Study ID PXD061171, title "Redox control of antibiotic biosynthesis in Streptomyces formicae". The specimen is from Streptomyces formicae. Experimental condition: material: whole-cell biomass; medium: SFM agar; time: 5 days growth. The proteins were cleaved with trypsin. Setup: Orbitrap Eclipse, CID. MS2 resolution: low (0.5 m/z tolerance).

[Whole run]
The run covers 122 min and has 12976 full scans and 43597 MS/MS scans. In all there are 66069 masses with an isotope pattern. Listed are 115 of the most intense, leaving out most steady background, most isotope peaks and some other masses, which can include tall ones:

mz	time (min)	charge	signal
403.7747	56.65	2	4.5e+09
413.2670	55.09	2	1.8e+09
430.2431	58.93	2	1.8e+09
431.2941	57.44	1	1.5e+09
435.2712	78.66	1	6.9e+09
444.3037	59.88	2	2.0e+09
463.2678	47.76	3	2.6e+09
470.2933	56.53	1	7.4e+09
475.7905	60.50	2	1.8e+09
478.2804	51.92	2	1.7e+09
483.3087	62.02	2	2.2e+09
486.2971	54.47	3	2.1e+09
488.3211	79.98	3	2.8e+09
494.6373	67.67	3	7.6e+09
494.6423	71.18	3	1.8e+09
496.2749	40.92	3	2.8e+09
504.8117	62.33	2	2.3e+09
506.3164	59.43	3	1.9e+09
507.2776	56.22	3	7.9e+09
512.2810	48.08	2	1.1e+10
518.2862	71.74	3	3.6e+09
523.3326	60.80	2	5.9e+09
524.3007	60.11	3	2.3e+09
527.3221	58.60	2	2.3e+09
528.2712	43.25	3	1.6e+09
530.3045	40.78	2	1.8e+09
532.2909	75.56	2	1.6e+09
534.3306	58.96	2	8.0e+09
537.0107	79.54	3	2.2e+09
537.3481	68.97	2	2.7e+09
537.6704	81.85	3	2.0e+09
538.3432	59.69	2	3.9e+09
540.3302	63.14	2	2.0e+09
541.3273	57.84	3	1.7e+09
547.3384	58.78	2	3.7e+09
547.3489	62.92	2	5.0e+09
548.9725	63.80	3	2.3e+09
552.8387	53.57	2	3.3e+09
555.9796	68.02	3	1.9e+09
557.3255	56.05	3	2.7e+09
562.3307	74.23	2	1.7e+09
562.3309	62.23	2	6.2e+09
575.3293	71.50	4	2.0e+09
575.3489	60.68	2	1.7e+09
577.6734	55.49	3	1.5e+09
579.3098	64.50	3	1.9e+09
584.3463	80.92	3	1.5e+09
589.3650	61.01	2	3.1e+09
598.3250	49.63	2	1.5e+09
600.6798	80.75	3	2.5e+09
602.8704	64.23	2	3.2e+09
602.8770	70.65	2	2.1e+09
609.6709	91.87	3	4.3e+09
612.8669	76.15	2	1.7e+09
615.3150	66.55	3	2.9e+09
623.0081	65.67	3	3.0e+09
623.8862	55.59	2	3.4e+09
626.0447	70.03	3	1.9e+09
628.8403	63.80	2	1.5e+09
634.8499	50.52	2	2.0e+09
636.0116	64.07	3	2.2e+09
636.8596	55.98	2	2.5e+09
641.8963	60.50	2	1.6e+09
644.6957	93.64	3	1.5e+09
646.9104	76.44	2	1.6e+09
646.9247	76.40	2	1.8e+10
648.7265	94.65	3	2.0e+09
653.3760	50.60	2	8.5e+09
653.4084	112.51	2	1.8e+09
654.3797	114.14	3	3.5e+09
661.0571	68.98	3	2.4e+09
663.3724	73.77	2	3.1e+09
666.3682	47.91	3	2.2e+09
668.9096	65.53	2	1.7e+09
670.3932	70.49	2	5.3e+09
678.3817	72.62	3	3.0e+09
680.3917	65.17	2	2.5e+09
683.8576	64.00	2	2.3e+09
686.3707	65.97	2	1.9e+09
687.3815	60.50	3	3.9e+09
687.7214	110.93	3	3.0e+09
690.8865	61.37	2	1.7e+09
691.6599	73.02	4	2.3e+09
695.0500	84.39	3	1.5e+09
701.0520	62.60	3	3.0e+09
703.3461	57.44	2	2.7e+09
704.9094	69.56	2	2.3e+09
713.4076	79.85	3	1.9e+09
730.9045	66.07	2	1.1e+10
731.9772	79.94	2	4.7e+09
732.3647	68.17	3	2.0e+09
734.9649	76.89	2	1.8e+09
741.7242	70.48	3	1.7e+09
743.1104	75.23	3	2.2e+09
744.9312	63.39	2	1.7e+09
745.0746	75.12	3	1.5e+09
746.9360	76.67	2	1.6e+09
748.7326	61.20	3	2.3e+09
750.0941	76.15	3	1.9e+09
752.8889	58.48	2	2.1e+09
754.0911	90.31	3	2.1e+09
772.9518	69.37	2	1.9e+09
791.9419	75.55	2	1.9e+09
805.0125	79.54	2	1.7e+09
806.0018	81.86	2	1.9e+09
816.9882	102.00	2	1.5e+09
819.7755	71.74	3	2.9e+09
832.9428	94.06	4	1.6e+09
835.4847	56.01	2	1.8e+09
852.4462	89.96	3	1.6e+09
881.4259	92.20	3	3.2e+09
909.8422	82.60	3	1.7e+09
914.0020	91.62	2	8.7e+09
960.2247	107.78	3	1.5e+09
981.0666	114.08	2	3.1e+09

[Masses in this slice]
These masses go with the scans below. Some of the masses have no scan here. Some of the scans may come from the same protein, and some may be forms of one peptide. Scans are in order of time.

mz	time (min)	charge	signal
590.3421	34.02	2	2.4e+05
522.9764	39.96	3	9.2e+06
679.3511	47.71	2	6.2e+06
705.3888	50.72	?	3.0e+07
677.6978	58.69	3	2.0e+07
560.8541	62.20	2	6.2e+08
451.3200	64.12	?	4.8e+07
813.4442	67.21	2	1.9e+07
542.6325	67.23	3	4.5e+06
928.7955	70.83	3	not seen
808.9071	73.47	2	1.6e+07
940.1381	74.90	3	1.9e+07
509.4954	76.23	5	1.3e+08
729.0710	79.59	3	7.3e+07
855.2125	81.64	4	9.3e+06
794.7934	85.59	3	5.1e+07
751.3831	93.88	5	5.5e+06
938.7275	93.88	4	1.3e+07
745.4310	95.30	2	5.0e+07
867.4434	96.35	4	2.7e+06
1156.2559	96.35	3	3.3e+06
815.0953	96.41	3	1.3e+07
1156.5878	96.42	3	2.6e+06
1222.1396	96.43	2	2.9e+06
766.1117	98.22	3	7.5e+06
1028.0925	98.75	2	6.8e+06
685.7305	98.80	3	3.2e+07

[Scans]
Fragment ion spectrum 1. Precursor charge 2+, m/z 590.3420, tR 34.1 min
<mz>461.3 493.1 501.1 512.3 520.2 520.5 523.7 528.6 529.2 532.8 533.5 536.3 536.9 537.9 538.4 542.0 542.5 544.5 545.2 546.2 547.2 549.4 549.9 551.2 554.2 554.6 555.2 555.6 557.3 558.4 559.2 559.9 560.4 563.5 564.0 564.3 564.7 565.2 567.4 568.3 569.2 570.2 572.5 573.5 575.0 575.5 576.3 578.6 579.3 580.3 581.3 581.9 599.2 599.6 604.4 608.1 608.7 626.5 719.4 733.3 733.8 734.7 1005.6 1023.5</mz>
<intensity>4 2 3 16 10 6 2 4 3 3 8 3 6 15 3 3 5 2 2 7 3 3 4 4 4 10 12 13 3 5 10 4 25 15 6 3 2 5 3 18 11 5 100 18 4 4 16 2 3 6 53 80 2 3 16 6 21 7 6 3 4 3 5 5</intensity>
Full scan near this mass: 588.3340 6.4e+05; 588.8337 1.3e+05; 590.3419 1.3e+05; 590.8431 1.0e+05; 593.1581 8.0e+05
Interpretation: [TMTpro]-RDLTSAGR, 80%; other, 20%
Protein: GCN5-related N-acetyltransferase (KY5_6529c, A0A291QJ46), if the peptide is right
Identified fragments: y6 at 604.4 | y7 at 719.4 | b1 at 461.3 | b2 at 576.3 | b7 at 1005.6 | b2-18 at 558.4 | b2-17 at 559.2 | p-18^2 at 581.3

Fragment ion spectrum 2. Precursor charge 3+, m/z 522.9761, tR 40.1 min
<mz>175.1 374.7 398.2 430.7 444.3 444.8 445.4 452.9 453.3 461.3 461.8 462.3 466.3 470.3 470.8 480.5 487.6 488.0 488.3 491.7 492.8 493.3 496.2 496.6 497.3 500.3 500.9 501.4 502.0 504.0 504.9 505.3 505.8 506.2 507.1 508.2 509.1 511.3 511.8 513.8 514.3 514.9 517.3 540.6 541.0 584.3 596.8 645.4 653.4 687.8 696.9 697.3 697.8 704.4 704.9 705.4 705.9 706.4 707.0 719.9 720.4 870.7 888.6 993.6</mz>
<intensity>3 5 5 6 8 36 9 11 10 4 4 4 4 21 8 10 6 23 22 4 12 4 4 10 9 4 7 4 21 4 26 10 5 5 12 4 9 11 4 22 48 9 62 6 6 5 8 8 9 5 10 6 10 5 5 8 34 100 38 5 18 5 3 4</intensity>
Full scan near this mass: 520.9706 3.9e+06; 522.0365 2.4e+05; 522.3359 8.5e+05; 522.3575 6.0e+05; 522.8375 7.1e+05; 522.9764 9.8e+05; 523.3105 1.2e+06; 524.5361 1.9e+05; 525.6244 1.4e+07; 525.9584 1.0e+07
Interpretation: [TMTpro]-RLPGGHAQALSR, 95%
Protein: Protein TolB (KY5_5698, A0A291QGS9)
Identified fragments: y1 at 175.1 | y6 at 645.4 | b1 at 461.3 | b6^2 at 461.8 | b9^2 at 596.8 | b11^2 at 696.9 | b6-18^2 at 452.9 | b7-18^2 or y10-18^2 at 488.3 | y10^2 or b7^2 at 497.3 | b10^2 or b3-18 at 653.4 | p-18^3 at 517.3

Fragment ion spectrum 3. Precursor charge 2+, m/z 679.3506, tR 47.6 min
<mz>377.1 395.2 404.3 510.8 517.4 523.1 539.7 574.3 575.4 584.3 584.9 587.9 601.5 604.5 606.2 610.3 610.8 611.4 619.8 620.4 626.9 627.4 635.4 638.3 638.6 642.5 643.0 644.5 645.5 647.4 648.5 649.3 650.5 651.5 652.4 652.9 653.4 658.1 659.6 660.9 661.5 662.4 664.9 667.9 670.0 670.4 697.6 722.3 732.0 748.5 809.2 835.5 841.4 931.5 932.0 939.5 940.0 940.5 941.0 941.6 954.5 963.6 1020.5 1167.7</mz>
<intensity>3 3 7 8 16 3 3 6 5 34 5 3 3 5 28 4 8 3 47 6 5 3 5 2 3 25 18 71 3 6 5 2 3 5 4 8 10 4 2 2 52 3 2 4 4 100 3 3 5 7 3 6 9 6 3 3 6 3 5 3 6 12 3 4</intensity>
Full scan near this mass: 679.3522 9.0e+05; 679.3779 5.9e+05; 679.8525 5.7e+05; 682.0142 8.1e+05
Interpretation: [TMTpro]-VISGSSQGM[Oxidation]AT, 99%
Protein: DUF4097 domain-containing protein (KY5_2565, A0A291Q7X3)
Identified fragments: y4 at 395.2 | y6 at 610.3 | y9 at 841.4 | y10 at 954.5 | b1 at 404.3 | b2 at 517.4 | b3 at 604.5 | b4 at 661.5 | b5 at 748.5 | b6 at 835.5 | b7 at 963.6 | b8 at 1020.5 | b9 at 1167.7 | p-18^2 at 670.4 | b4+i at 662.4

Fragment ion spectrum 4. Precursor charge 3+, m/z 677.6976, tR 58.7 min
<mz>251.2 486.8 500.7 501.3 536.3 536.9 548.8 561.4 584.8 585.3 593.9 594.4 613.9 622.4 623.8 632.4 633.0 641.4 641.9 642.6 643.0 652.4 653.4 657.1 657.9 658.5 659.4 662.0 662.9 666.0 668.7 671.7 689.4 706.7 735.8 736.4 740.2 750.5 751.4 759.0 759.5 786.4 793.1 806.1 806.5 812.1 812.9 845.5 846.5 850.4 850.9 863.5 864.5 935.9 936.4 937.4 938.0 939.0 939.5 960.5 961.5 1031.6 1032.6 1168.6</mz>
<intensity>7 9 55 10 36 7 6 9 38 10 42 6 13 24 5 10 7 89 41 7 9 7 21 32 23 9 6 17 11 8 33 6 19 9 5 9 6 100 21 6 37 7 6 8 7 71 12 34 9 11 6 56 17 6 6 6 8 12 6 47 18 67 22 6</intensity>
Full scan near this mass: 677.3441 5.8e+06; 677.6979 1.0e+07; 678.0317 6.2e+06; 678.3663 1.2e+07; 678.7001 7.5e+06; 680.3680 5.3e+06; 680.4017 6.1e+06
Interpretation: [TMTpro]-SVSGDLHADGVQTLTAR, 99%
Protein: DUF4097 domain-containing protein (KY5_2565, A0A291Q7X3)
Identified fragments: y5 at 561.4 | y6 at 689.4 | y8 at 845.5 | y9 at 960.5 | y10 at 1031.6 | y11^2 at 584.8 | y12^2 at 641.4 | b5 at 750.5 | b6 at 863.5 | b7^2 at 500.7 | b8^2 at 536.3 | b9^2 at 593.9 | b10^2 at 622.4 | b12^2 at 736.4 | b13^2 at 786.4 | y12-18^2 at 632.4 | b5+i at 751.4 | y8+i at 846.5 | b6+i at 864.5 | y9+i at 961.5 | y10+i at 1032.6

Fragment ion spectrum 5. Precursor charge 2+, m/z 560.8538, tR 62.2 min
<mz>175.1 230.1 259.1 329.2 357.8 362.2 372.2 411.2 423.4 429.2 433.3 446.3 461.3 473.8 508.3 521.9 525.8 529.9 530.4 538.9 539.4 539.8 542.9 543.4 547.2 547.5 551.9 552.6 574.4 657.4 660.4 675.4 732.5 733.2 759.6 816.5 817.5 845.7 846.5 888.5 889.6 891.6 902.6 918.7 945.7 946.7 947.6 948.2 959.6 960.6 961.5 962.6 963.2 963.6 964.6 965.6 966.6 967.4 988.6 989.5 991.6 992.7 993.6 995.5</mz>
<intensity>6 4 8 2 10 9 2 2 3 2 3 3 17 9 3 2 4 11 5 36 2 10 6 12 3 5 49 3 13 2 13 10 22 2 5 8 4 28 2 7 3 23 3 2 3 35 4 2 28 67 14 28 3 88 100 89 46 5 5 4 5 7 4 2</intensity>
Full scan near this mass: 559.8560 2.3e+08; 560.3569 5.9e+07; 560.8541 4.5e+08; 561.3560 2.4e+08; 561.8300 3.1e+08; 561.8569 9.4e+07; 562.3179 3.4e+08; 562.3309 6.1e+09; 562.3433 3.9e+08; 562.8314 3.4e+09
Interpretation: [TMTpro]-GVITGLTR, 99%
Protein: Glycerol kinase (glpK, A0A291Q433)
Identified fragments: y1 at 175.1 | y4 at 446.3 | y6 at 660.4 | y7 at 759.6 | b1 at 362.2 | b2 at 461.3 | b3 at 574.4 | b4 at 675.4 | b5 at 732.5 | b6 at 845.7 | b7 at 946.7 | y2-17 at 259.1 | y4-17 at 429.2 | y5-17 at 530.4 | b4-18 at 657.4 | a2 at 433.3 | p-18^2 at 551.9 | b6+i at 846.5 | b7+i at 947.6

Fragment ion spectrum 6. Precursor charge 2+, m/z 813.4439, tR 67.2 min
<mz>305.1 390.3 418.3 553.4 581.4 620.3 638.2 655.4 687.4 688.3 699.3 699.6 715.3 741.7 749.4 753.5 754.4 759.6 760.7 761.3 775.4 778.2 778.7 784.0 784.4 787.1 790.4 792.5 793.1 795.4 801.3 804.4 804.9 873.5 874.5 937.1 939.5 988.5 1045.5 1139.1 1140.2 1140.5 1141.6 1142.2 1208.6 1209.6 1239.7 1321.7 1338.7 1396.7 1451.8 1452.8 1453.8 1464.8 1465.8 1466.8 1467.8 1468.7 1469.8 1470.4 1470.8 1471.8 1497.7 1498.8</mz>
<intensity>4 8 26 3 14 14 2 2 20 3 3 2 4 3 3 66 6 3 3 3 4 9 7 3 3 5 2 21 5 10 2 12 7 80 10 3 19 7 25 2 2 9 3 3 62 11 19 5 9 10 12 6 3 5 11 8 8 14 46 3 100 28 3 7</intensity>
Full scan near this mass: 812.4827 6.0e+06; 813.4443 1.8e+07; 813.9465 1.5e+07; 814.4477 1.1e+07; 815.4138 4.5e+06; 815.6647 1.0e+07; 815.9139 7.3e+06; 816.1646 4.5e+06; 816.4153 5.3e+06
Interpretation: [TMTpro]-LYGDGESNVVLR, 99%
Protein: Protein TolB (KY5_5698, A0A291QGS9)
Identified fragments: y6 at 687.4 | y8 at 873.5 | y9 at 988.5 | y10 at 1045.5 | y11 at 1208.6 | b1 at 418.3 | b2 at 581.4 | b4 at 753.5 | b6 at 939.5 | b8 at 1140.5 | b9 at 1239.7 | b10 at 1338.7 | b11 at 1451.8 | b3-18 at 620.3 | b5-18 at 792.5 | b10-17 at 1321.7 | a1 at 390.3 | a2 at 553.4 | p-18^2 at 804.4 | y6+i at 688.3 | b4+i at 754.4 | y8+i at 874.5 | b8+i at 1141.6 | y11+i at 1209.6 | b11+i at 1452.8

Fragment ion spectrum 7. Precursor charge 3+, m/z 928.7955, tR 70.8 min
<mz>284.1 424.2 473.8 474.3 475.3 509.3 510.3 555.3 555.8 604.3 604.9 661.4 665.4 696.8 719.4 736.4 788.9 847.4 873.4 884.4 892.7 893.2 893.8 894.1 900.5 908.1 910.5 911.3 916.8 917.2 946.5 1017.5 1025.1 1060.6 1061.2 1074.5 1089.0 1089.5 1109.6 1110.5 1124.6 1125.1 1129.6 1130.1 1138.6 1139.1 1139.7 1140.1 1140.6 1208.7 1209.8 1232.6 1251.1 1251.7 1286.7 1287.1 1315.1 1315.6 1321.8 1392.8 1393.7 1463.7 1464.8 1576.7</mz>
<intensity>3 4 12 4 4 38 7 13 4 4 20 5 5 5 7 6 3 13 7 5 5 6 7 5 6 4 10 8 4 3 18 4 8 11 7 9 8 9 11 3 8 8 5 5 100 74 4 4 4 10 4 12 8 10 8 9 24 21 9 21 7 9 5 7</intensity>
Interpretation: [TMTpro]-AERVSVAADGTEADGASGAASLSGDGR as its M+3 isotope, 40%; other, 60%
Protein: Protein TolB (KY5_5698, A0A291QGS9), if the peptide is right
Identified fragments: y6 at 604.3 | y24^2 at 1061.2 | y25^2 at 1138.6 | b3 at 661.4 | b5^2 at 424.2 | b6^2 at 473.8 | b7 at 1017.5 | b7^2 at 509.3 | b21^2 at 1089.5 | y10-17 at 873.4 | y25-18^2 at 1130.1 | a10 at 1232.6 | b5 or y19^2 at 847.4 | b6 or b17^2 at 946.5

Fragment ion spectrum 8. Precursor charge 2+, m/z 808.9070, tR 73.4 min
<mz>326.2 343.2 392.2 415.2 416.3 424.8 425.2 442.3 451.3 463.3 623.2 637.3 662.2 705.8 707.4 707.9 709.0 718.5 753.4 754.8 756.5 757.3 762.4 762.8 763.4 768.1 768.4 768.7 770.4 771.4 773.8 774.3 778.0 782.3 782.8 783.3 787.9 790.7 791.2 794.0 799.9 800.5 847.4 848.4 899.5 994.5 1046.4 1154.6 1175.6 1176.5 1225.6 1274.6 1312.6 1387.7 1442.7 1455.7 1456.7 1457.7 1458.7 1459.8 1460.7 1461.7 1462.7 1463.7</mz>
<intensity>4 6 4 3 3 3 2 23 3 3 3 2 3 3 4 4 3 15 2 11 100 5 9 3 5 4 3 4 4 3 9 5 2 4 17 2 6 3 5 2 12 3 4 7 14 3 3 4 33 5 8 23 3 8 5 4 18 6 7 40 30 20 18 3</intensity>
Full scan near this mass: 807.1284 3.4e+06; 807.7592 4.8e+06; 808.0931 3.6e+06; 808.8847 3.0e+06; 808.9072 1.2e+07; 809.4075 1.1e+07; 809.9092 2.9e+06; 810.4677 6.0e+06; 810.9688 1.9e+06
Interpretation: [TMTpro]-SAC[Carbamidomethyl]FEFEVPAR, 99%
Protein: Xaa-Pro dipeptidyl-peptidase C-terminal domain-containing protein (KY5_4726c, A0A291QE41)
Identified fragments: y3 at 343.2 | y4 at 442.3 | y6 at 718.5 | y7 at 847.4 | y8 at 994.5 | y9 at 1154.6 | y10 at 1225.6 | b1 at 392.2 | b2 at 463.3 | b3 at 623.2 | b4 at 770.4 | b5 at 899.5 | b6 at 1046.4 | b7 at 1175.6 | b8 at 1274.6 | b10 at 1442.7 | y3-17 at 326.2 | y4-17 at 425.2 | b4-17 at 753.4 | p-18^2 at 799.9 | b7+i at 1176.5

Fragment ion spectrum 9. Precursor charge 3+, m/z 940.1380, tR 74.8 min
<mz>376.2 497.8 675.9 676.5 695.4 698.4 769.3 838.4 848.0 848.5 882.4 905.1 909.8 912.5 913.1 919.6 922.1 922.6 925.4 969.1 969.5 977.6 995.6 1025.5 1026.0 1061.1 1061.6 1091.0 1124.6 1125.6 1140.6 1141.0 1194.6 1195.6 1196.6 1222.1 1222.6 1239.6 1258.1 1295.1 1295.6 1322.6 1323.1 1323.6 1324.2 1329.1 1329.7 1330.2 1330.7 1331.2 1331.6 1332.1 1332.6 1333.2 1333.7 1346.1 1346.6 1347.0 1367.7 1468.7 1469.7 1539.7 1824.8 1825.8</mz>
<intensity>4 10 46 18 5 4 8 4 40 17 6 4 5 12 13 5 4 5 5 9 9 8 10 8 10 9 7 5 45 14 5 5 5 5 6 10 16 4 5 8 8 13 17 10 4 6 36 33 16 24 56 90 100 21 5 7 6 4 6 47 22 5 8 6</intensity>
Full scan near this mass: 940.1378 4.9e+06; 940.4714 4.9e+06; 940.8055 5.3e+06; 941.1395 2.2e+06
Interpretation: [TMTpro]-AYVSLRPGSDTGADELIAYC[Carbamidomethyl]AER, 99%
Protein: Long-chain-fatty-acid--CoA ligase (KY5_1551c, A0A291Q4E0)
Identified fragments: y5 at 698.4 | y6 at 769.3 | y7 at 882.4 | y8 at 995.6 | y9 at 1124.6 | y10 at 1239.6 | y12 at 1367.7 | y13 at 1468.7 | y17 at 1824.8 | y20^2 at 1091.0 | y21^2 at 1140.6 | y22^2 at 1222.1 | b1 at 376.2 | b5 at 838.4 | b6^2 at 497.8 | b10^2 at 675.9 | b14^2 at 848.0 | b15^2 at 912.5 | b16^2 at 969.1 | b17^2 at 1026.0 | b18^2 at 1061.1 | b21^2 at 1258.1 | b22^2 at 1323.1 | b10-18 at 1332.6 | y9+i at 1125.6 | y13+i at 1469.7 | y17+i at 1825.8

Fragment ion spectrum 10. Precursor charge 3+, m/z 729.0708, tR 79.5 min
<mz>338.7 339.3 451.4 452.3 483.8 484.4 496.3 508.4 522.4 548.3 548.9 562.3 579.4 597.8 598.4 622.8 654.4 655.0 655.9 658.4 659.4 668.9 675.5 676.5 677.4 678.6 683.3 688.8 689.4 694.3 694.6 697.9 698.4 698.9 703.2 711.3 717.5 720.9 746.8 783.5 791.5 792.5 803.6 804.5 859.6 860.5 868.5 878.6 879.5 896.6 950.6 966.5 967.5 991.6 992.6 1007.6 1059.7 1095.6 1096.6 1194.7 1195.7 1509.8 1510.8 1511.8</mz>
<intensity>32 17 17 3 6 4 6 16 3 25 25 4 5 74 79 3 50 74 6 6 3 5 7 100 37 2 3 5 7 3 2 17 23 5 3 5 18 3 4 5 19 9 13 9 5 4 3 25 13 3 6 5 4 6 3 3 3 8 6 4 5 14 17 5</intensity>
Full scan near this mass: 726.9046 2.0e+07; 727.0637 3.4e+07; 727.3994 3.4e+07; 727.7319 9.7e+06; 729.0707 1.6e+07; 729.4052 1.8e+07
Interpretation: [TMTpro]-EINAAYEVLSDPQK[TMTpro], 99%
Protein: Chaperone protein DnaJ (dnaJ, A0A291Q876)
Identified fragments: y1 at 451.4 | y2 at 579.4 | y3 at 676.5 | y3^2 at 338.7 | y4 at 791.5 | y5 at 878.6 | y6 at 991.6 | y6^2 at 496.3 | b5 at 803.6 | b6 at 966.5 | b7 at 1095.6 | b7^2 at 548.3 | b8 at 1194.7 | b8^2 at 597.8 | b9^2 at 654.4 | b10^2 at 697.9 | b11 at 1509.8 | y3-18 at 658.4 | y1+i at 452.3 | y3+i at 677.4 | y4+i at 792.5 | y5+i at 879.5 | y6+i at 992.6 | b7+i at 1096.6

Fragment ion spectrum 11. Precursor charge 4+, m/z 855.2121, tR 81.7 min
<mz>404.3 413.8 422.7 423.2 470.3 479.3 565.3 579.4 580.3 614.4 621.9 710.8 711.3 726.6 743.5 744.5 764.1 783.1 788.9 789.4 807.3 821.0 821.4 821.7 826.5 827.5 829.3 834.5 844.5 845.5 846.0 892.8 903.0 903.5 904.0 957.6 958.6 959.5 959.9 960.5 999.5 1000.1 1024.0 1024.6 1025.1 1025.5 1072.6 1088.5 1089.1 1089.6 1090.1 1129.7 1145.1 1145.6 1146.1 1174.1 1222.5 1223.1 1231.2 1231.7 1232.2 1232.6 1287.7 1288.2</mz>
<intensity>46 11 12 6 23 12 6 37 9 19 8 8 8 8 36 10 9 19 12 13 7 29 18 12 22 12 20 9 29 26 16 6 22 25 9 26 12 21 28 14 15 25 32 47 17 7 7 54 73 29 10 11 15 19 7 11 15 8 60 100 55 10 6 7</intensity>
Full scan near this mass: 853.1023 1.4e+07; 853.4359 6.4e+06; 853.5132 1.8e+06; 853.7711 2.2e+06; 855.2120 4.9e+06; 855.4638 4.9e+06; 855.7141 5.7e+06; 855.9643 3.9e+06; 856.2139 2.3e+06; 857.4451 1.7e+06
Interpretation: [TMTpro]-VPLETLDGLEEIDIRPGTQSGQSVPLHGR, 99%
Protein: Chaperone protein DnaJ (dnaJ, A0A291Q876)
Identified fragments: y5 at 579.4 | y14^2 at 711.3 | y15^2 at 789.4 | y17^2 at 903.0 | y18^2 at 959.5 | y19^2 at 1024.0 | y20^2 at 1089.1 | y21^2 at 1145.1 | y22^3 at 783.1 | y23^2 at 1231.2 | y23^3 at 821.4 | y24^2 at 1287.7 | y25^3 at 892.8 | b1 at 404.3 | b3 at 614.4 | b4 at 743.5 | b5 at 844.5 | b6 at 957.6 | b7 at 1072.6 | b8 at 1129.7 | b8^2 at 565.3 | b9^2 at 621.9 | b5-18 at 826.5 | y5+i at 580.3 | b4+i at 744.5 | b5-18+i at 827.5 | b6+i at 958.6

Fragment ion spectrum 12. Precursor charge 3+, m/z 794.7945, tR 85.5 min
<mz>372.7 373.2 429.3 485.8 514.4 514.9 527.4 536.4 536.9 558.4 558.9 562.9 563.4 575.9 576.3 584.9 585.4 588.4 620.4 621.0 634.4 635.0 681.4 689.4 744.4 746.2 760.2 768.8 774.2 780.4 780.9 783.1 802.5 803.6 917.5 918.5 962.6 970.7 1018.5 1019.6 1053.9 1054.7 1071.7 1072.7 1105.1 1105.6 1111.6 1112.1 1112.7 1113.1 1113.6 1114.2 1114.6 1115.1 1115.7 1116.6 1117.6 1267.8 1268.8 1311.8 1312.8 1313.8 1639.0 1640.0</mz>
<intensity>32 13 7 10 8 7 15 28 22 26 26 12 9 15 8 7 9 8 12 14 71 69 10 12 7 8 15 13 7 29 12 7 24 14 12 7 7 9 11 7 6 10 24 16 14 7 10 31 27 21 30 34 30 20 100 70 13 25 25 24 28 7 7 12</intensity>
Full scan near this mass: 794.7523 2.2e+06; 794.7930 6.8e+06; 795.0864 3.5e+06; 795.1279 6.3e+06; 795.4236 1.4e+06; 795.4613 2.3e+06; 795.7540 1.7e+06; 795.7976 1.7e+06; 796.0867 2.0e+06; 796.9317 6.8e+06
Interpretation: [TMTpro]-ARPDLLTPVPTDLTQLATR, 99%
Protein: Putative DNA-binding protein (KY5_3644, A0A291QAL0)
Identified fragments: y5 at 588.4 | y6 at 689.4 | y7 at 802.5 | y8 at 917.5 | y9 at 1018.5 | y10 at 1115.7 | y10^2 at 558.4 | y12 at 1311.8 | y15 at 1639.0 | b4 at 744.4 | b4^2 at 372.7 | b5^2 at 429.3 | b6 at 970.7 | b6^2 at 485.8 | b7 at 1071.7 | b7^2 at 536.4 | b8^2 at 584.9 | b9 at 1267.8 | b9^2 at 634.4 | b18^2 at 1105.1 | b2-18 at 514.4 | y7+i at 803.6 | y8+i at 918.5 | y9+i at 1019.6 | b7+i at 1072.7 | y10+i at 1116.6 | b9+i at 1268.8

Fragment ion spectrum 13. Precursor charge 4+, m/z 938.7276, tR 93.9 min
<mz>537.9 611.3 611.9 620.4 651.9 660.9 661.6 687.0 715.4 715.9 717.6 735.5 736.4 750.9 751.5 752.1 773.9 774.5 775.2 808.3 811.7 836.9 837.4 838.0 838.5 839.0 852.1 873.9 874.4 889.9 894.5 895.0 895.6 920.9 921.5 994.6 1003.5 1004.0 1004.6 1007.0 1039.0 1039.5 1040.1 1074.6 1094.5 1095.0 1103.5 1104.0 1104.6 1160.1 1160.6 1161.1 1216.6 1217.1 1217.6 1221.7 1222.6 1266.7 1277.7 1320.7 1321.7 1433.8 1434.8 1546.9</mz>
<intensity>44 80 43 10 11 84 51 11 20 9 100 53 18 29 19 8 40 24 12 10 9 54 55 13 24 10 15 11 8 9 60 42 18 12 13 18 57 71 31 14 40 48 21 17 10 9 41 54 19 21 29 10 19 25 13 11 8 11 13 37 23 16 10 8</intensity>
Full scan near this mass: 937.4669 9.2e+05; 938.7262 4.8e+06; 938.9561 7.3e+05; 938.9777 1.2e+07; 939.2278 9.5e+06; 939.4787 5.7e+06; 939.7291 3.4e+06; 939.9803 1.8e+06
Interpretation: [TMTpro]-SVEDPNQFVLLEAFADGDAGAAHVGSDHFK[TMTpro], 99%
Protein: Antibiotic biosynthesis monooxygenase (KY5_4705, A0A291QE38)
Identified fragments: y6 at 994.6 | y10^2 at 687.0 | y11^2 at 715.4 | y12^2 at 750.9 | y14^2 at 836.9 | y15^2 at 894.5 | y17^2 at 1003.5 | y18^2 at 1039.0 | y19^2 at 1103.5 | y20^2 at 1160.6 | y21^2 at 1216.6 | y21^3 at 811.7 | b3 at 620.4 | b7 at 1074.6 | b8 at 1221.7 | b9 at 1320.7 | b10 at 1433.8 | b11 at 1546.9 | y3 or b4 at 735.5 | y20^3 or b11^2 at 773.9 | b8+i at 1222.6 | b9+i at 1321.7 | b10+i at 1434.8

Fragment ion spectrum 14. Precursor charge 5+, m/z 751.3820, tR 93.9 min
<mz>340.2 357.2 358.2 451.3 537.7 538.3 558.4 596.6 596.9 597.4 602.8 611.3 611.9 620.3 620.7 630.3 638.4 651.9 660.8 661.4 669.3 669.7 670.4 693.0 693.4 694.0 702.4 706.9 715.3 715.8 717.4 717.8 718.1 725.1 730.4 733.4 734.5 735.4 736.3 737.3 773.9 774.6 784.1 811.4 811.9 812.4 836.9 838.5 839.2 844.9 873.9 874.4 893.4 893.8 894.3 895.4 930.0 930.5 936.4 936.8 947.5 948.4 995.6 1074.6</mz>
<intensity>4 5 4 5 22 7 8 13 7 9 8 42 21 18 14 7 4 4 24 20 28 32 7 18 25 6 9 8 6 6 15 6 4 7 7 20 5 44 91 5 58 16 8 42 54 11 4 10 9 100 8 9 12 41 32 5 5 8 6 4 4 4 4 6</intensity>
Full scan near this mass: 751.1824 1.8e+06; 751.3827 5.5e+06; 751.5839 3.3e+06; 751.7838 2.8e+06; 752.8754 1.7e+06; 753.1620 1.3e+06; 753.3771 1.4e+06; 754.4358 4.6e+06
Interpretation: [TMTpro]-SVEDPNQFVLLEAFADGDAGAAHVGSDHFK[TMTpro] as its M+1 isotope, 98%
Protein: Antibiotic biosynthesis monooxygenase (KY5_4705, A0A291QE38)
Identified fragments: y1 at 451.3 | y11^2 at 715.3 | y14^2 at 836.9 | y15^2 at 894.3 | y16^2 at 930.0 | y17^3 at 669.7 | y18^3 at 693.0 | y19^3 at 736.3 | y21^3 at 811.4 | y22^3 at 844.9 | y23^3 at 893.8 | b3 at 620.3 | b7 at 1074.6 | b7^2 at 537.7 | b8^2 at 611.3 | b9^2 at 660.8 | y3 or b4 at 735.4 | y20^3 or b11^2 at 773.9 | b12^2 or y22-18^3 at 838.5

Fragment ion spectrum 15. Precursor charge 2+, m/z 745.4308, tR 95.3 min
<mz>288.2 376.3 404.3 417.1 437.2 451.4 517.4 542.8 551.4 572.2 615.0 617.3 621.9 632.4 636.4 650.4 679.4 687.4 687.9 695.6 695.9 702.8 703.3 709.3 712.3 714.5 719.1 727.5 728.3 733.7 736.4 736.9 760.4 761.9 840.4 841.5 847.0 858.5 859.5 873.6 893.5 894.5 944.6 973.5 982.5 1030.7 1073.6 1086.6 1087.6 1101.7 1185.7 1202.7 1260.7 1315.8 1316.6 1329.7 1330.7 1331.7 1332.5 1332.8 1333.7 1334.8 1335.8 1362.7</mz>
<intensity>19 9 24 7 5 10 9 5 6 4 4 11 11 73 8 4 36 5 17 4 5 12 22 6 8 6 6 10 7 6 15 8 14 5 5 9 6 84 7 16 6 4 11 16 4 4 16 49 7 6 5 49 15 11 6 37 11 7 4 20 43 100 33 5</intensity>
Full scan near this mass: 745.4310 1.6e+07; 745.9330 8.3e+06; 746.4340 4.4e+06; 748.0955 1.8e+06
Interpretation: [TMTpro]-VLDQLAEELR, 99%
Protein: Glutamate--cysteine ligase (KY5_1104c, A0A291Q3E0)
Identified fragments: y2 at 288.2 | y3 at 417.1 | y5 at 617.3 | y7 at 858.5 | y8 at 973.5 | y9 at 1086.6 | b1 at 404.3 | b2 at 517.4 | b3 at 632.4 | b4 at 760.4 | b5 at 873.6 | b6 at 944.6 | b7 at 1073.6 | b8 at 1202.7 | b9 at 1315.8 | y6-18 at 712.3 | y7-18 at 840.4 | y7-17 at 841.5 | b8-17 at 1185.7 | a1 at 376.3 | p-18^2 at 736.4 | y7+i at 859.5 | y9+i at 1087.6

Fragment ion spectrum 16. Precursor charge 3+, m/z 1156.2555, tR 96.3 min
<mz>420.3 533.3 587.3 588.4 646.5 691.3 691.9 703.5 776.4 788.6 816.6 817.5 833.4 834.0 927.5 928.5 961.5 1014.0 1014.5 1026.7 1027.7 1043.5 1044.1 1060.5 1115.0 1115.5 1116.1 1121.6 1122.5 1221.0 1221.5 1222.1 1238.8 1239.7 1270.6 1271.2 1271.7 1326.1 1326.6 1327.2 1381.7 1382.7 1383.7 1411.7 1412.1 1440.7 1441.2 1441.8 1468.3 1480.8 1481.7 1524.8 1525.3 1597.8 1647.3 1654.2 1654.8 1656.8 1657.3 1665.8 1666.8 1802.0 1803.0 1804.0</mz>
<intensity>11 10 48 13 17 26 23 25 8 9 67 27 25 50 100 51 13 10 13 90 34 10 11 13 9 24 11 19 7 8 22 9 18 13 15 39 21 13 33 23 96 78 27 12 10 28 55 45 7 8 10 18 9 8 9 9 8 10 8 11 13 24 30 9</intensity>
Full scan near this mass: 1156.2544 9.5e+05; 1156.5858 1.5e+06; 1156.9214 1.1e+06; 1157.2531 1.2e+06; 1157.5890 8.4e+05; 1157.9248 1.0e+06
Interpretation: [TMTpro]-DLLGLPIPDSDFVDGQVPYGHPGADSPEVR, 99%
Protein: Pyruvate dehydrogenase E1 component (KY5_2168, A0A291Q6P7)
Identified fragments: y5 at 587.3 | y9 at 927.5 | y11 at 1121.6 | y13 at 1381.7 | y13^2 at 691.3 | y14 at 1480.8 | y16 at 1665.8 | y16^2 at 833.4 | y19^2 at 1014.5 | y21^2 at 1115.0 | y23^2 at 1221.5 | y25^2 at 1326.6 | y27^2 at 1411.7 | b1 at 420.3 | b2 at 533.3 | b3 at 646.5 | b4 at 703.5 | b5 at 816.6 | b7 at 1026.7 | b9 at 1238.8 | b14 at 1802.0 | b17^2 at 1043.5 | b21^2 at 1270.6 | b25^2 at 1441.2 | b28^2 at 1597.8 | b29^2 at 1647.3 | y5+i at 588.4 | b5+i at 817.5 | y9+i at 928.5 | b7+i at 1027.7 | y11+i at 1122.5 | b9+i at 1239.7 | y16+i at 1666.8 | b14+i at 1803.0

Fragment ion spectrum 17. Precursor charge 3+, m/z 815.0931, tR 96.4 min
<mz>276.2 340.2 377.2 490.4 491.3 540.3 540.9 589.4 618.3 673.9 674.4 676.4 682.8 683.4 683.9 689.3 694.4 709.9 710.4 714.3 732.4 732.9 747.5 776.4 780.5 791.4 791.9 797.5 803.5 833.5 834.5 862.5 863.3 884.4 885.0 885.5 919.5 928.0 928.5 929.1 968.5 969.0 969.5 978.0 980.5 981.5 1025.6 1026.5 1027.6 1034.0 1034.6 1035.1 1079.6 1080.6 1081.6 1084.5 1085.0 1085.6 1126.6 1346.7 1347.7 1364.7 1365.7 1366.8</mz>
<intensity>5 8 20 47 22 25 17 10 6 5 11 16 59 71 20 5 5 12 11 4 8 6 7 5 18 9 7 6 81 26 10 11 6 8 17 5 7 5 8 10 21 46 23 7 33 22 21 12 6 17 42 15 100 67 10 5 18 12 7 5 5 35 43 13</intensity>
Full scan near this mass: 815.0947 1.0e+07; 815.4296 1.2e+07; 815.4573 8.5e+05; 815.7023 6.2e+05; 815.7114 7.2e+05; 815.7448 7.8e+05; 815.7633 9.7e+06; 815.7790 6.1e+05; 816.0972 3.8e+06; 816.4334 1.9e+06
Interpretation: [TMTpro]-NLDEGFVPELYDASVLTTR, 99%
Protein: O-phosphoserine sulfhydrylase (KY5_3048c, A0A291Q970)
Identified fragments: y2 at 276.2 | y3 at 377.2 | y4 at 490.4 | y5 at 589.4 | y6 at 676.4 | y7 at 747.5 | y8 at 862.5 | y9 at 1025.6 | y12 at 1364.7 | y12^2 at 682.8 | y13^2 at 732.4 | b4 at 776.4 | b5 at 833.5 | b6 at 980.5 | b7 at 1079.6 | b7^2 at 540.3 | b10^2 at 709.9 | b11^2 at 791.4 | b13^2 at 884.4 | b14^2 at 928.0 | b16^2 at 1034.0 | b17^2 at 1085.0 | y12-18 at 1346.7 | y12-18^2 at 673.9 | b15-18^2 at 968.5 | b6+i at 981.5 | y9+i at 1026.5 | b7+i at 1080.6

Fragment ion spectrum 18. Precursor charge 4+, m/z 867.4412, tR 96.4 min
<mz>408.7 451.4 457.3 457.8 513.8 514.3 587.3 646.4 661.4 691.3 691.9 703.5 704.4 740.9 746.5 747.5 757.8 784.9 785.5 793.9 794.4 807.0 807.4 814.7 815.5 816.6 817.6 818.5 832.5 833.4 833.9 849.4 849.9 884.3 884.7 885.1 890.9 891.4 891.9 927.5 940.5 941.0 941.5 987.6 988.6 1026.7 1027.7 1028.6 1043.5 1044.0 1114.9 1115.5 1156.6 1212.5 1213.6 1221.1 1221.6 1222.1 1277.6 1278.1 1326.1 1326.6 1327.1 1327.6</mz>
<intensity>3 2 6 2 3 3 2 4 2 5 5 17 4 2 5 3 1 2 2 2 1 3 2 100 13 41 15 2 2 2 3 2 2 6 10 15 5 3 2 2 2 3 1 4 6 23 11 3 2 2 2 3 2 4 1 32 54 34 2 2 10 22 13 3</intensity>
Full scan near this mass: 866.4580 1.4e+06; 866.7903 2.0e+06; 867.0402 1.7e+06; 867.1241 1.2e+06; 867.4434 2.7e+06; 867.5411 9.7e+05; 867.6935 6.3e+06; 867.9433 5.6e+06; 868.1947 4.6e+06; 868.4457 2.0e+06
The same neutral mass as scan 16, in a different charge state and at about the same time. The peaks in common include scan 16's b5, b7, b17^2, y9, y13^2, y16^2, y23^2 and y25^2.
Interpretation: [TMTpro]-DLLGLPIPDSDFVDGQVPYGHPGADSPEVR, 90%
Protein: Pyruvate dehydrogenase E1 component (KY5_2168, A0A291Q6P7)
Identified fragments: y9 at 927.5 | y13^2 at 691.3 | y14^2 at 740.9 | y16^2 at 833.4 | y17^2 at 890.9 | y18^2 at 940.5 | y23^2 at 1221.1 | y23^3 at 814.7 | y25^2 at 1326.6 | y25^3 at 884.7 | b3 at 646.4 | b4 at 703.5 | b5 at 816.6 | b7 at 1026.7 | b17^2 at 1043.5 | b4+i at 704.4 | b5+i at 817.6 | b7+i at 1027.7

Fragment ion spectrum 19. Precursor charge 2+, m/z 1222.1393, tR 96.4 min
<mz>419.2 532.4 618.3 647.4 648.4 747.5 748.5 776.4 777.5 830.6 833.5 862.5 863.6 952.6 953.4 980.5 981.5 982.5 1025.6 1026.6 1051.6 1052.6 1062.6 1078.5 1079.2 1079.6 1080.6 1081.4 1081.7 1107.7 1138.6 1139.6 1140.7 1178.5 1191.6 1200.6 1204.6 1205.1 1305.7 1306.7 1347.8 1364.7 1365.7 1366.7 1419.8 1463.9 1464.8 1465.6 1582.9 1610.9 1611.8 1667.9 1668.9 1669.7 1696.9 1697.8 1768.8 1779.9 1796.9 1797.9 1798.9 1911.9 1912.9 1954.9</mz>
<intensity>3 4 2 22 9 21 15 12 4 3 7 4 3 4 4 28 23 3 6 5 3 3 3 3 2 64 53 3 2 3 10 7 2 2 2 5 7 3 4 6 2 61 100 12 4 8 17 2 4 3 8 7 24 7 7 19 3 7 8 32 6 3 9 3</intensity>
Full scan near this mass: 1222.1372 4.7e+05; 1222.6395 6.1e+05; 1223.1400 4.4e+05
The same neutral mass as scan 17, in a different charge state and at about the same time. Shared peaks include that scan's b4, b5, b6, b7, y7, y8, y9 and y12.
Interpretation: [TMTpro]-NLDEGFVPELYDASVLTTR, 99%
Protein: O-phosphoserine sulfhydrylase (KY5_3048c, A0A291Q970)
Identified fragments: y7 at 747.5 | y8 at 862.5 | y9 at 1025.6 | y10 at 1138.6 | y12 at 1364.7 | y13 at 1463.9 | y14 at 1610.9 | y15 at 1667.9 | y16 at 1796.9 | y17 at 1911.9 | b1 at 419.2 | b2 at 532.4 | b3 at 647.4 | b4 at 776.4 | b5 at 833.5 | b6 at 980.5 | b7 at 1079.6 | b9 at 1305.7 | b12 at 1696.9 | y12-17 at 1347.8 | y16-17 at 1779.9 | b7-17 at 1062.6 | a6 at 952.6 | a7 at 1051.6 | a12 at 1668.9 | b3+i at 648.4 | b4+i at 777.5 | y8+i at 863.6 | b7+i at 1080.6 | y10+i at 1139.6

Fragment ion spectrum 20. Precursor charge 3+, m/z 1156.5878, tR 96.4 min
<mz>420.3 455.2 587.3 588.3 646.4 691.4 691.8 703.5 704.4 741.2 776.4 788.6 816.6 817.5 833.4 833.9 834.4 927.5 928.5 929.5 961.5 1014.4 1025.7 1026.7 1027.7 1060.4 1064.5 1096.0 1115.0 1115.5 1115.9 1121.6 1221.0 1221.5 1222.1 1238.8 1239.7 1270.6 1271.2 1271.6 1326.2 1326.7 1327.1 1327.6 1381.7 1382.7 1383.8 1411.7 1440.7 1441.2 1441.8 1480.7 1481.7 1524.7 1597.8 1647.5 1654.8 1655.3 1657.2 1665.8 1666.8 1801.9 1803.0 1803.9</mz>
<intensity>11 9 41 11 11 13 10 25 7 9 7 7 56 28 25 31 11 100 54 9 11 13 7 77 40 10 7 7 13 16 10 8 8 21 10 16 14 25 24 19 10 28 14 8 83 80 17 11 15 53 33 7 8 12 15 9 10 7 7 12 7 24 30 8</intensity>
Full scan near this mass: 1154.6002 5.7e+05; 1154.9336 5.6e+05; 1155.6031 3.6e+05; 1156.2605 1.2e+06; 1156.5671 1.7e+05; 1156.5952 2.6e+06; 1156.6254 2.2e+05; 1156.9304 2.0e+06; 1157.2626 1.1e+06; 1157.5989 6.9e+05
Relative to scan 16, the neutral mass is about 1.00 Da heavier. Shared peaks include that scan's y13, y13^2, y14, y19^2, y21^2, y23^2, y25^2 and y27^2.
Interpretation: [TMTpro]-DLLGLPIPDSDFVDGQ[Deamidated]VPYGHPGADSPEVR, 85%; other, 15%
Protein: Pyruvate dehydrogenase E1 component (KY5_2168, A0A291Q6P7)
Identified fragments: y5 at 587.3 | y9 at 927.5 | y10 at 1064.5 | y11 at 1121.6 | y13 at 1381.7 | y13^2 at 691.4 | y14 at 1480.7 | y16 at 1666.8 | y16^2 at 833.9 | y19^2 at 1014.4 | y21^2 at 1115.5 | y23^2 at 1221.5 | y25^2 at 1326.7 | y27^2 at 1411.7 | b1 at 420.3 | b3 at 646.4 | b4 at 703.5 | b5 at 816.6 | b7 at 1026.7 | b9 at 1238.8 | b14 at 1801.9 | b21^2 at 1271.2 | b25^2 at 1441.2 | b28^2 at 1597.8 | b29^2 at 1647.5 | a5 at 788.6 | y5+i at 588.3 | b4+i at 704.4 | b5+i at 817.5 | y9+i at 928.5 | b7+i at 1027.7 | b9+i at 1239.7 | y13+i at 1382.7 | y14+i at 1481.7 | b14+i at 1803.0

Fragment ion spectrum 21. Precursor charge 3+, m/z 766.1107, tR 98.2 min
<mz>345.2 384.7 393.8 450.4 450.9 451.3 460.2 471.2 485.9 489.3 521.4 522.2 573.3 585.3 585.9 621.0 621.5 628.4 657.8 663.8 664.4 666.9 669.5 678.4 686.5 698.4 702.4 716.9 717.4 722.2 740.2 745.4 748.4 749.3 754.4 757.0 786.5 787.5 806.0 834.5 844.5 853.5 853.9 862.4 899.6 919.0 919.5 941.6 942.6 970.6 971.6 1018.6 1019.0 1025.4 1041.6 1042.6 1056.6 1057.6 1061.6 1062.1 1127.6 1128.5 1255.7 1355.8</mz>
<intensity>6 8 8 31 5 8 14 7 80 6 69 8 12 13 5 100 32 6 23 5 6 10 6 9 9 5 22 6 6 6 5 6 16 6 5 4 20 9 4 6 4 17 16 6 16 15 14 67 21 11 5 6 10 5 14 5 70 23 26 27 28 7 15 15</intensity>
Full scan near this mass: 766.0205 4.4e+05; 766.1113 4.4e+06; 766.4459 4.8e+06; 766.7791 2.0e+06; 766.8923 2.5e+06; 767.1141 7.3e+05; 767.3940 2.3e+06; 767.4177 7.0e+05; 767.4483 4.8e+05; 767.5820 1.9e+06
Interpretation: [TMTpro]-LAPTVLAAQADPGTLLDGLR, 99%
Protein: Putative DNA-binding protein (KY5_3644, A0A291QAL0)
Identified fragments: y3 at 345.2 | y4 at 460.2 | y5 at 573.3 | y6 at 686.5 | y7 at 787.5 | y8 at 844.5 | y9 at 941.6 | y10 at 1056.6 | y11 at 1127.6 | y12 at 1255.7 | y12^2 at 628.4 | y13^2 at 663.8 | b2 at 489.3 | b5 at 786.5 | b5^2 at 393.8 | b6 at 899.6 | b6^2 at 450.4 | b7 at 970.6 | b7^2 at 485.9 | b8 at 1041.6 | b8^2 at 521.4 | b10^2 at 621.0 | b11 at 1355.8 | b11^2 at 678.4 | b15^2 at 862.4 | b16^2 at 919.0 | b19^2 at 1061.6 | b15-18^2 at 853.5 | y9+i at 942.6 | b7+i at 971.6 | b8+i at 1042.6 | y10+i at 1057.6 | y11+i at 1128.5

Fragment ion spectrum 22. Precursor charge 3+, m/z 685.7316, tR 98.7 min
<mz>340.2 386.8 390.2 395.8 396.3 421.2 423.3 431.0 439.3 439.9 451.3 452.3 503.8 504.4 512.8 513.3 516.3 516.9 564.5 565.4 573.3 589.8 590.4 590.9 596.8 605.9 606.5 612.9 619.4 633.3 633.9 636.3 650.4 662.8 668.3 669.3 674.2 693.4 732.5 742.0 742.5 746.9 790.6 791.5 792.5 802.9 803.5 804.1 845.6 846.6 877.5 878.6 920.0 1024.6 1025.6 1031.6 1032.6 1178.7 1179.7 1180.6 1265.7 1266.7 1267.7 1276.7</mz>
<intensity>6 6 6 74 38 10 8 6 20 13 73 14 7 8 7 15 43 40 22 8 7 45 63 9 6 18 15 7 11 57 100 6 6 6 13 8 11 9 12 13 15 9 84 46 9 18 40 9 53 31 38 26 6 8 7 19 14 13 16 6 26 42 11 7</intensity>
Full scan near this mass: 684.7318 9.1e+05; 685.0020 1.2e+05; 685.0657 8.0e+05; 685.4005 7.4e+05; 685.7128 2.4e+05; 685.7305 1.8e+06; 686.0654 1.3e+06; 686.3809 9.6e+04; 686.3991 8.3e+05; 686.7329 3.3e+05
Interpretation: [TMTpro]-EAGGLIWFSPELK[TMTpro], 99%
Protein: Dolichol-phosphate mannosyltransferase in lipid-linked oligosaccharide synthesis cluster (KY5_3210c, A0A291Q9I7)
Identified fragments: y1 at 451.3 | y2 at 564.5 | y3 at 693.4 | y4 at 790.6 | y4^2 at 395.8 | y5 at 877.5 | y5^2 at 439.3 | y6 at 1024.6 | y6^2 at 513.3 | y7^2 at 605.9 | b4 at 619.4 | b5 at 732.5 | b6 at 845.6 | b6^2 at 423.3 | b7 at 1031.6 | b7^2 at 516.3 | b8 at 1178.7 | b8^2 at 589.8 | b9 at 1265.7 | b9^2 at 633.3 | b11^2 at 746.9 | y6-18^2 at 503.8 | y7-18^2 at 596.8 | y1+i at 452.3 | y2+i at 565.4 | y4+i at 791.5 | b6+i at 846.6 | y5+i at 878.6 | b7+i at 1032.6

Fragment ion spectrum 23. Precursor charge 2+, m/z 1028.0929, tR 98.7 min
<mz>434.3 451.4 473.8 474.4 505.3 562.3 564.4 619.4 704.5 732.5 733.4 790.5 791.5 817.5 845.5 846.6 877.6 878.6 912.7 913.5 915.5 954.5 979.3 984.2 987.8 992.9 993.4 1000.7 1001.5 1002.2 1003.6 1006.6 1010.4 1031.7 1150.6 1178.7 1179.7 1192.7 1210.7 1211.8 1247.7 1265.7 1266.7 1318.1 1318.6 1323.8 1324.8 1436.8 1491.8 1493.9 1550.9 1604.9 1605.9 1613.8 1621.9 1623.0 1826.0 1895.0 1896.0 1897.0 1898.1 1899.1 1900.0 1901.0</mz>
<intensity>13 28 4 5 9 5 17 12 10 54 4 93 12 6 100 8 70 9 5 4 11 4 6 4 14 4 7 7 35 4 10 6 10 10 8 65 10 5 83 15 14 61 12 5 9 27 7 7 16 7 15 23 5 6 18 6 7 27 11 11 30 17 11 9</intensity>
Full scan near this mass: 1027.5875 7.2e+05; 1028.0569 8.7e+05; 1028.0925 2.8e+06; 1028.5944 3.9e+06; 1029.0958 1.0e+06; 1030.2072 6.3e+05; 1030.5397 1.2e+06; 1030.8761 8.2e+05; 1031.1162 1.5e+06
The same neutral mass as scan 22, at another charge and at about the same time. Recurring here: scan 22's b6, b7, b8, b9, y1, y2, y4 and y5.
Interpretation: [TMTpro]-EAGGLIWFSPELK[TMTpro], 99%
Protein: Dolichol-phosphate mannosyltransferase in lipid-linked oligosaccharide synthesis cluster (KY5_3210c, A0A291Q9I7)
Identified fragments: y1 at 451.4 | y2 at 564.4 | y4 at 790.5 | y5 at 877.6 | y7 at 1210.7 | y8 at 1323.8 | y9 at 1436.8 | y10 at 1493.9 | y11 at 1550.9 | y12 at 1621.9 | b1 at 434.3 | b2 at 505.3 | b3 at 562.3 | b4 at 619.4 | b5 at 732.5 | b6 at 845.5 | b7 at 1031.7 | b8 at 1178.7 | b9 at 1265.7 | b11 at 1491.8 | b12 at 1604.9 | y6-18 at 1006.6 | y7-18 at 1192.7 | b9-18 at 1247.7 | a5 at 704.5 | a6 at 817.5 | a8 at 1150.6 | b5+i at 733.4 | y4+i at 791.5 | b6+i at 846.6 | y5+i at 878.6 | b8+i at 1179.7 | y7+i at 1211.8 | b9+i at 1266.7 | y8+i at 1324.8 | b12+i at 1605.9 | y12+i at 1623.0

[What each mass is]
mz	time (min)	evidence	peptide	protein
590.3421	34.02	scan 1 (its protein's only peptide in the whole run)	[TMTpro]-RDLTSAGR (uncertain)	GCN5-related N-acetyltransferase (A0A291QJ46), if the peptide is right (rests on one peptide)
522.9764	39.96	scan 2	[TMTpro]-RLPGGHAQALSR	Protein TolB (A0A291QGS9)
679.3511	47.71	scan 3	[TMTpro]-VISGSSQGM[Oxidation]AT	DUF4097 domain-containing protein (A0A291Q7X3)
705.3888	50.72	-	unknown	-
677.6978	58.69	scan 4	[TMTpro]-SVSGDLHADGVQTLTAR	DUF4097 domain-containing protein (A0A291Q7X3)
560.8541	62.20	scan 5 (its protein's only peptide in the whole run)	[TMTpro]-GVITGLTR	glpK (rests on one peptide)
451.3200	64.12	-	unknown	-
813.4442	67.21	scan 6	[TMTpro]-LYGDGESNVVLR	Protein TolB (A0A291QGS9)
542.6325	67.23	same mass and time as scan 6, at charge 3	[TMTpro]-LYGDGESNVVLR	Protein TolB (A0A291QGS9)
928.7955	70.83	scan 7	[TMTpro]-AERVSVAADGTEADGASGAASLSGDGR as its M+3 isotope (only a guess)	Protein TolB (A0A291QGS9), if the peptide is right
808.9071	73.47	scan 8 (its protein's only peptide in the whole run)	[TMTpro]-SAC[Carbamidomethyl]FEFEVPAR	Xaa-Pro dipeptidyl-peptidase C-terminal domain-containing protein (A0A291QE41) (rests on one peptide)
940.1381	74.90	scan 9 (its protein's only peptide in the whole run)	[TMTpro]-AYVSLRPGSDTGADELIAYC[Carbamidomethyl]AER	Long-chain-fatty-acid--CoA ligase (A0A291Q4E0) (rests on one peptide)
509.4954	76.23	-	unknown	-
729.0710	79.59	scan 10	[TMTpro]-EINAAYEVLSDPQK[TMTpro]	dnaJ
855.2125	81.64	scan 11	[TMTpro]-VPLETLDGLEEIDIRPGTQSGQSVPLHGR	dnaJ
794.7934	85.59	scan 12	[TMTpro]-ARPDLLTPVPTDLTQLATR	Putative DNA-binding protein (A0A291QAL0)
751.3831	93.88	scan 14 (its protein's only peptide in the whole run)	[TMTpro]-SVEDPNQFVLLEAFADGDAGAAHVGSDHFK[TMTpro] as its M+1 isotope	Antibiotic biosynthesis monooxygenase (A0A291QE38) (rests on one peptide)
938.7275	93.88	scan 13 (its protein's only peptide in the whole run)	[TMTpro]-SVEDPNQFVLLEAFADGDAGAAHVGSDHFK[TMTpro]	Antibiotic biosynthesis monooxygenase (A0A291QE38) (rests on one peptide)
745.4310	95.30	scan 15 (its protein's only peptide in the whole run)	[TMTpro]-VLDQLAEELR	Glutamate--cysteine ligase (A0A291Q3E0) (rests on one peptide)
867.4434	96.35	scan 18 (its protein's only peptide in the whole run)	[TMTpro]-DLLGLPIPDSDFVDGQVPYGHPGADSPEVR	Pyruvate dehydrogenase E1 component (A0A291Q6P7) (rests on one peptide)
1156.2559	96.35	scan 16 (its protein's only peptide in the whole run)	[TMTpro]-DLLGLPIPDSDFVDGQVPYGHPGADSPEVR	Pyruvate dehydrogenase E1 component (A0A291Q6P7) (rests on one peptide)
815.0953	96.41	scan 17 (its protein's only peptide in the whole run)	[TMTpro]-NLDEGFVPELYDASVLTTR	O-phosphoserine sulfhydrylase (A0A291Q970) (rests on one peptide)
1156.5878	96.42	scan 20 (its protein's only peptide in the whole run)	[TMTpro]-DLLGLPIPDSDFVDGQ[Deamidated]VPYGHPGADSPEVR	Pyruvate dehydrogenase E1 component (A0A291Q6P7) (rests on one peptide)
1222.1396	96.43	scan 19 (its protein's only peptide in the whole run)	[TMTpro]-NLDEGFVPELYDASVLTTR	O-phosphoserine sulfhydrylase (A0A291Q970) (rests on one peptide)
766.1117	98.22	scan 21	[TMTpro]-LAPTVLAAQADPGTLLDGLR	Putative DNA-binding protein (A0A291QAL0)
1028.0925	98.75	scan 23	[TMTpro]-EAGGLIWFSPELK[TMTpro]	Dolichol-phosphate mannosyltransferase in lipid-linked oligosaccharide synthesis cluster (A0A291Q9I7)
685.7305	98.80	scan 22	[TMTpro]-EAGGLIWFSPELK[TMTpro]	Dolichol-phosphate mannosyltransferase in lipid-linked oligosaccharide synthesis cluster (A0A291Q9I7)

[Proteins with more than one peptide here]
- Scans 2 and 6: 2 peptides of Protein TolB (KY5_5698, A0A291QGS9). These scans cover residues 283-294 and 300-311 of its 364 residues. Scan 7 may belong here too.
- Scans 3 and 4: 2 peptides of DUF4097 domain-containing protein (KY5_2565, A0A291Q7X3). These scans cover residues 107-117 and 155-171 of its 257 residues.
- Scans 10 and 11: 2 peptides of Chaperone protein DnaJ (dnaJ, A0A291Q876). These scans cover residues 47-60 and 284-312 of its 379 residues.
- Scans 12 and 21: 2 peptides of Putative DNA-binding protein (KY5_3644, A0A291QAL0). These scans cover residues 56-74 and 669-688 of its 838 residues.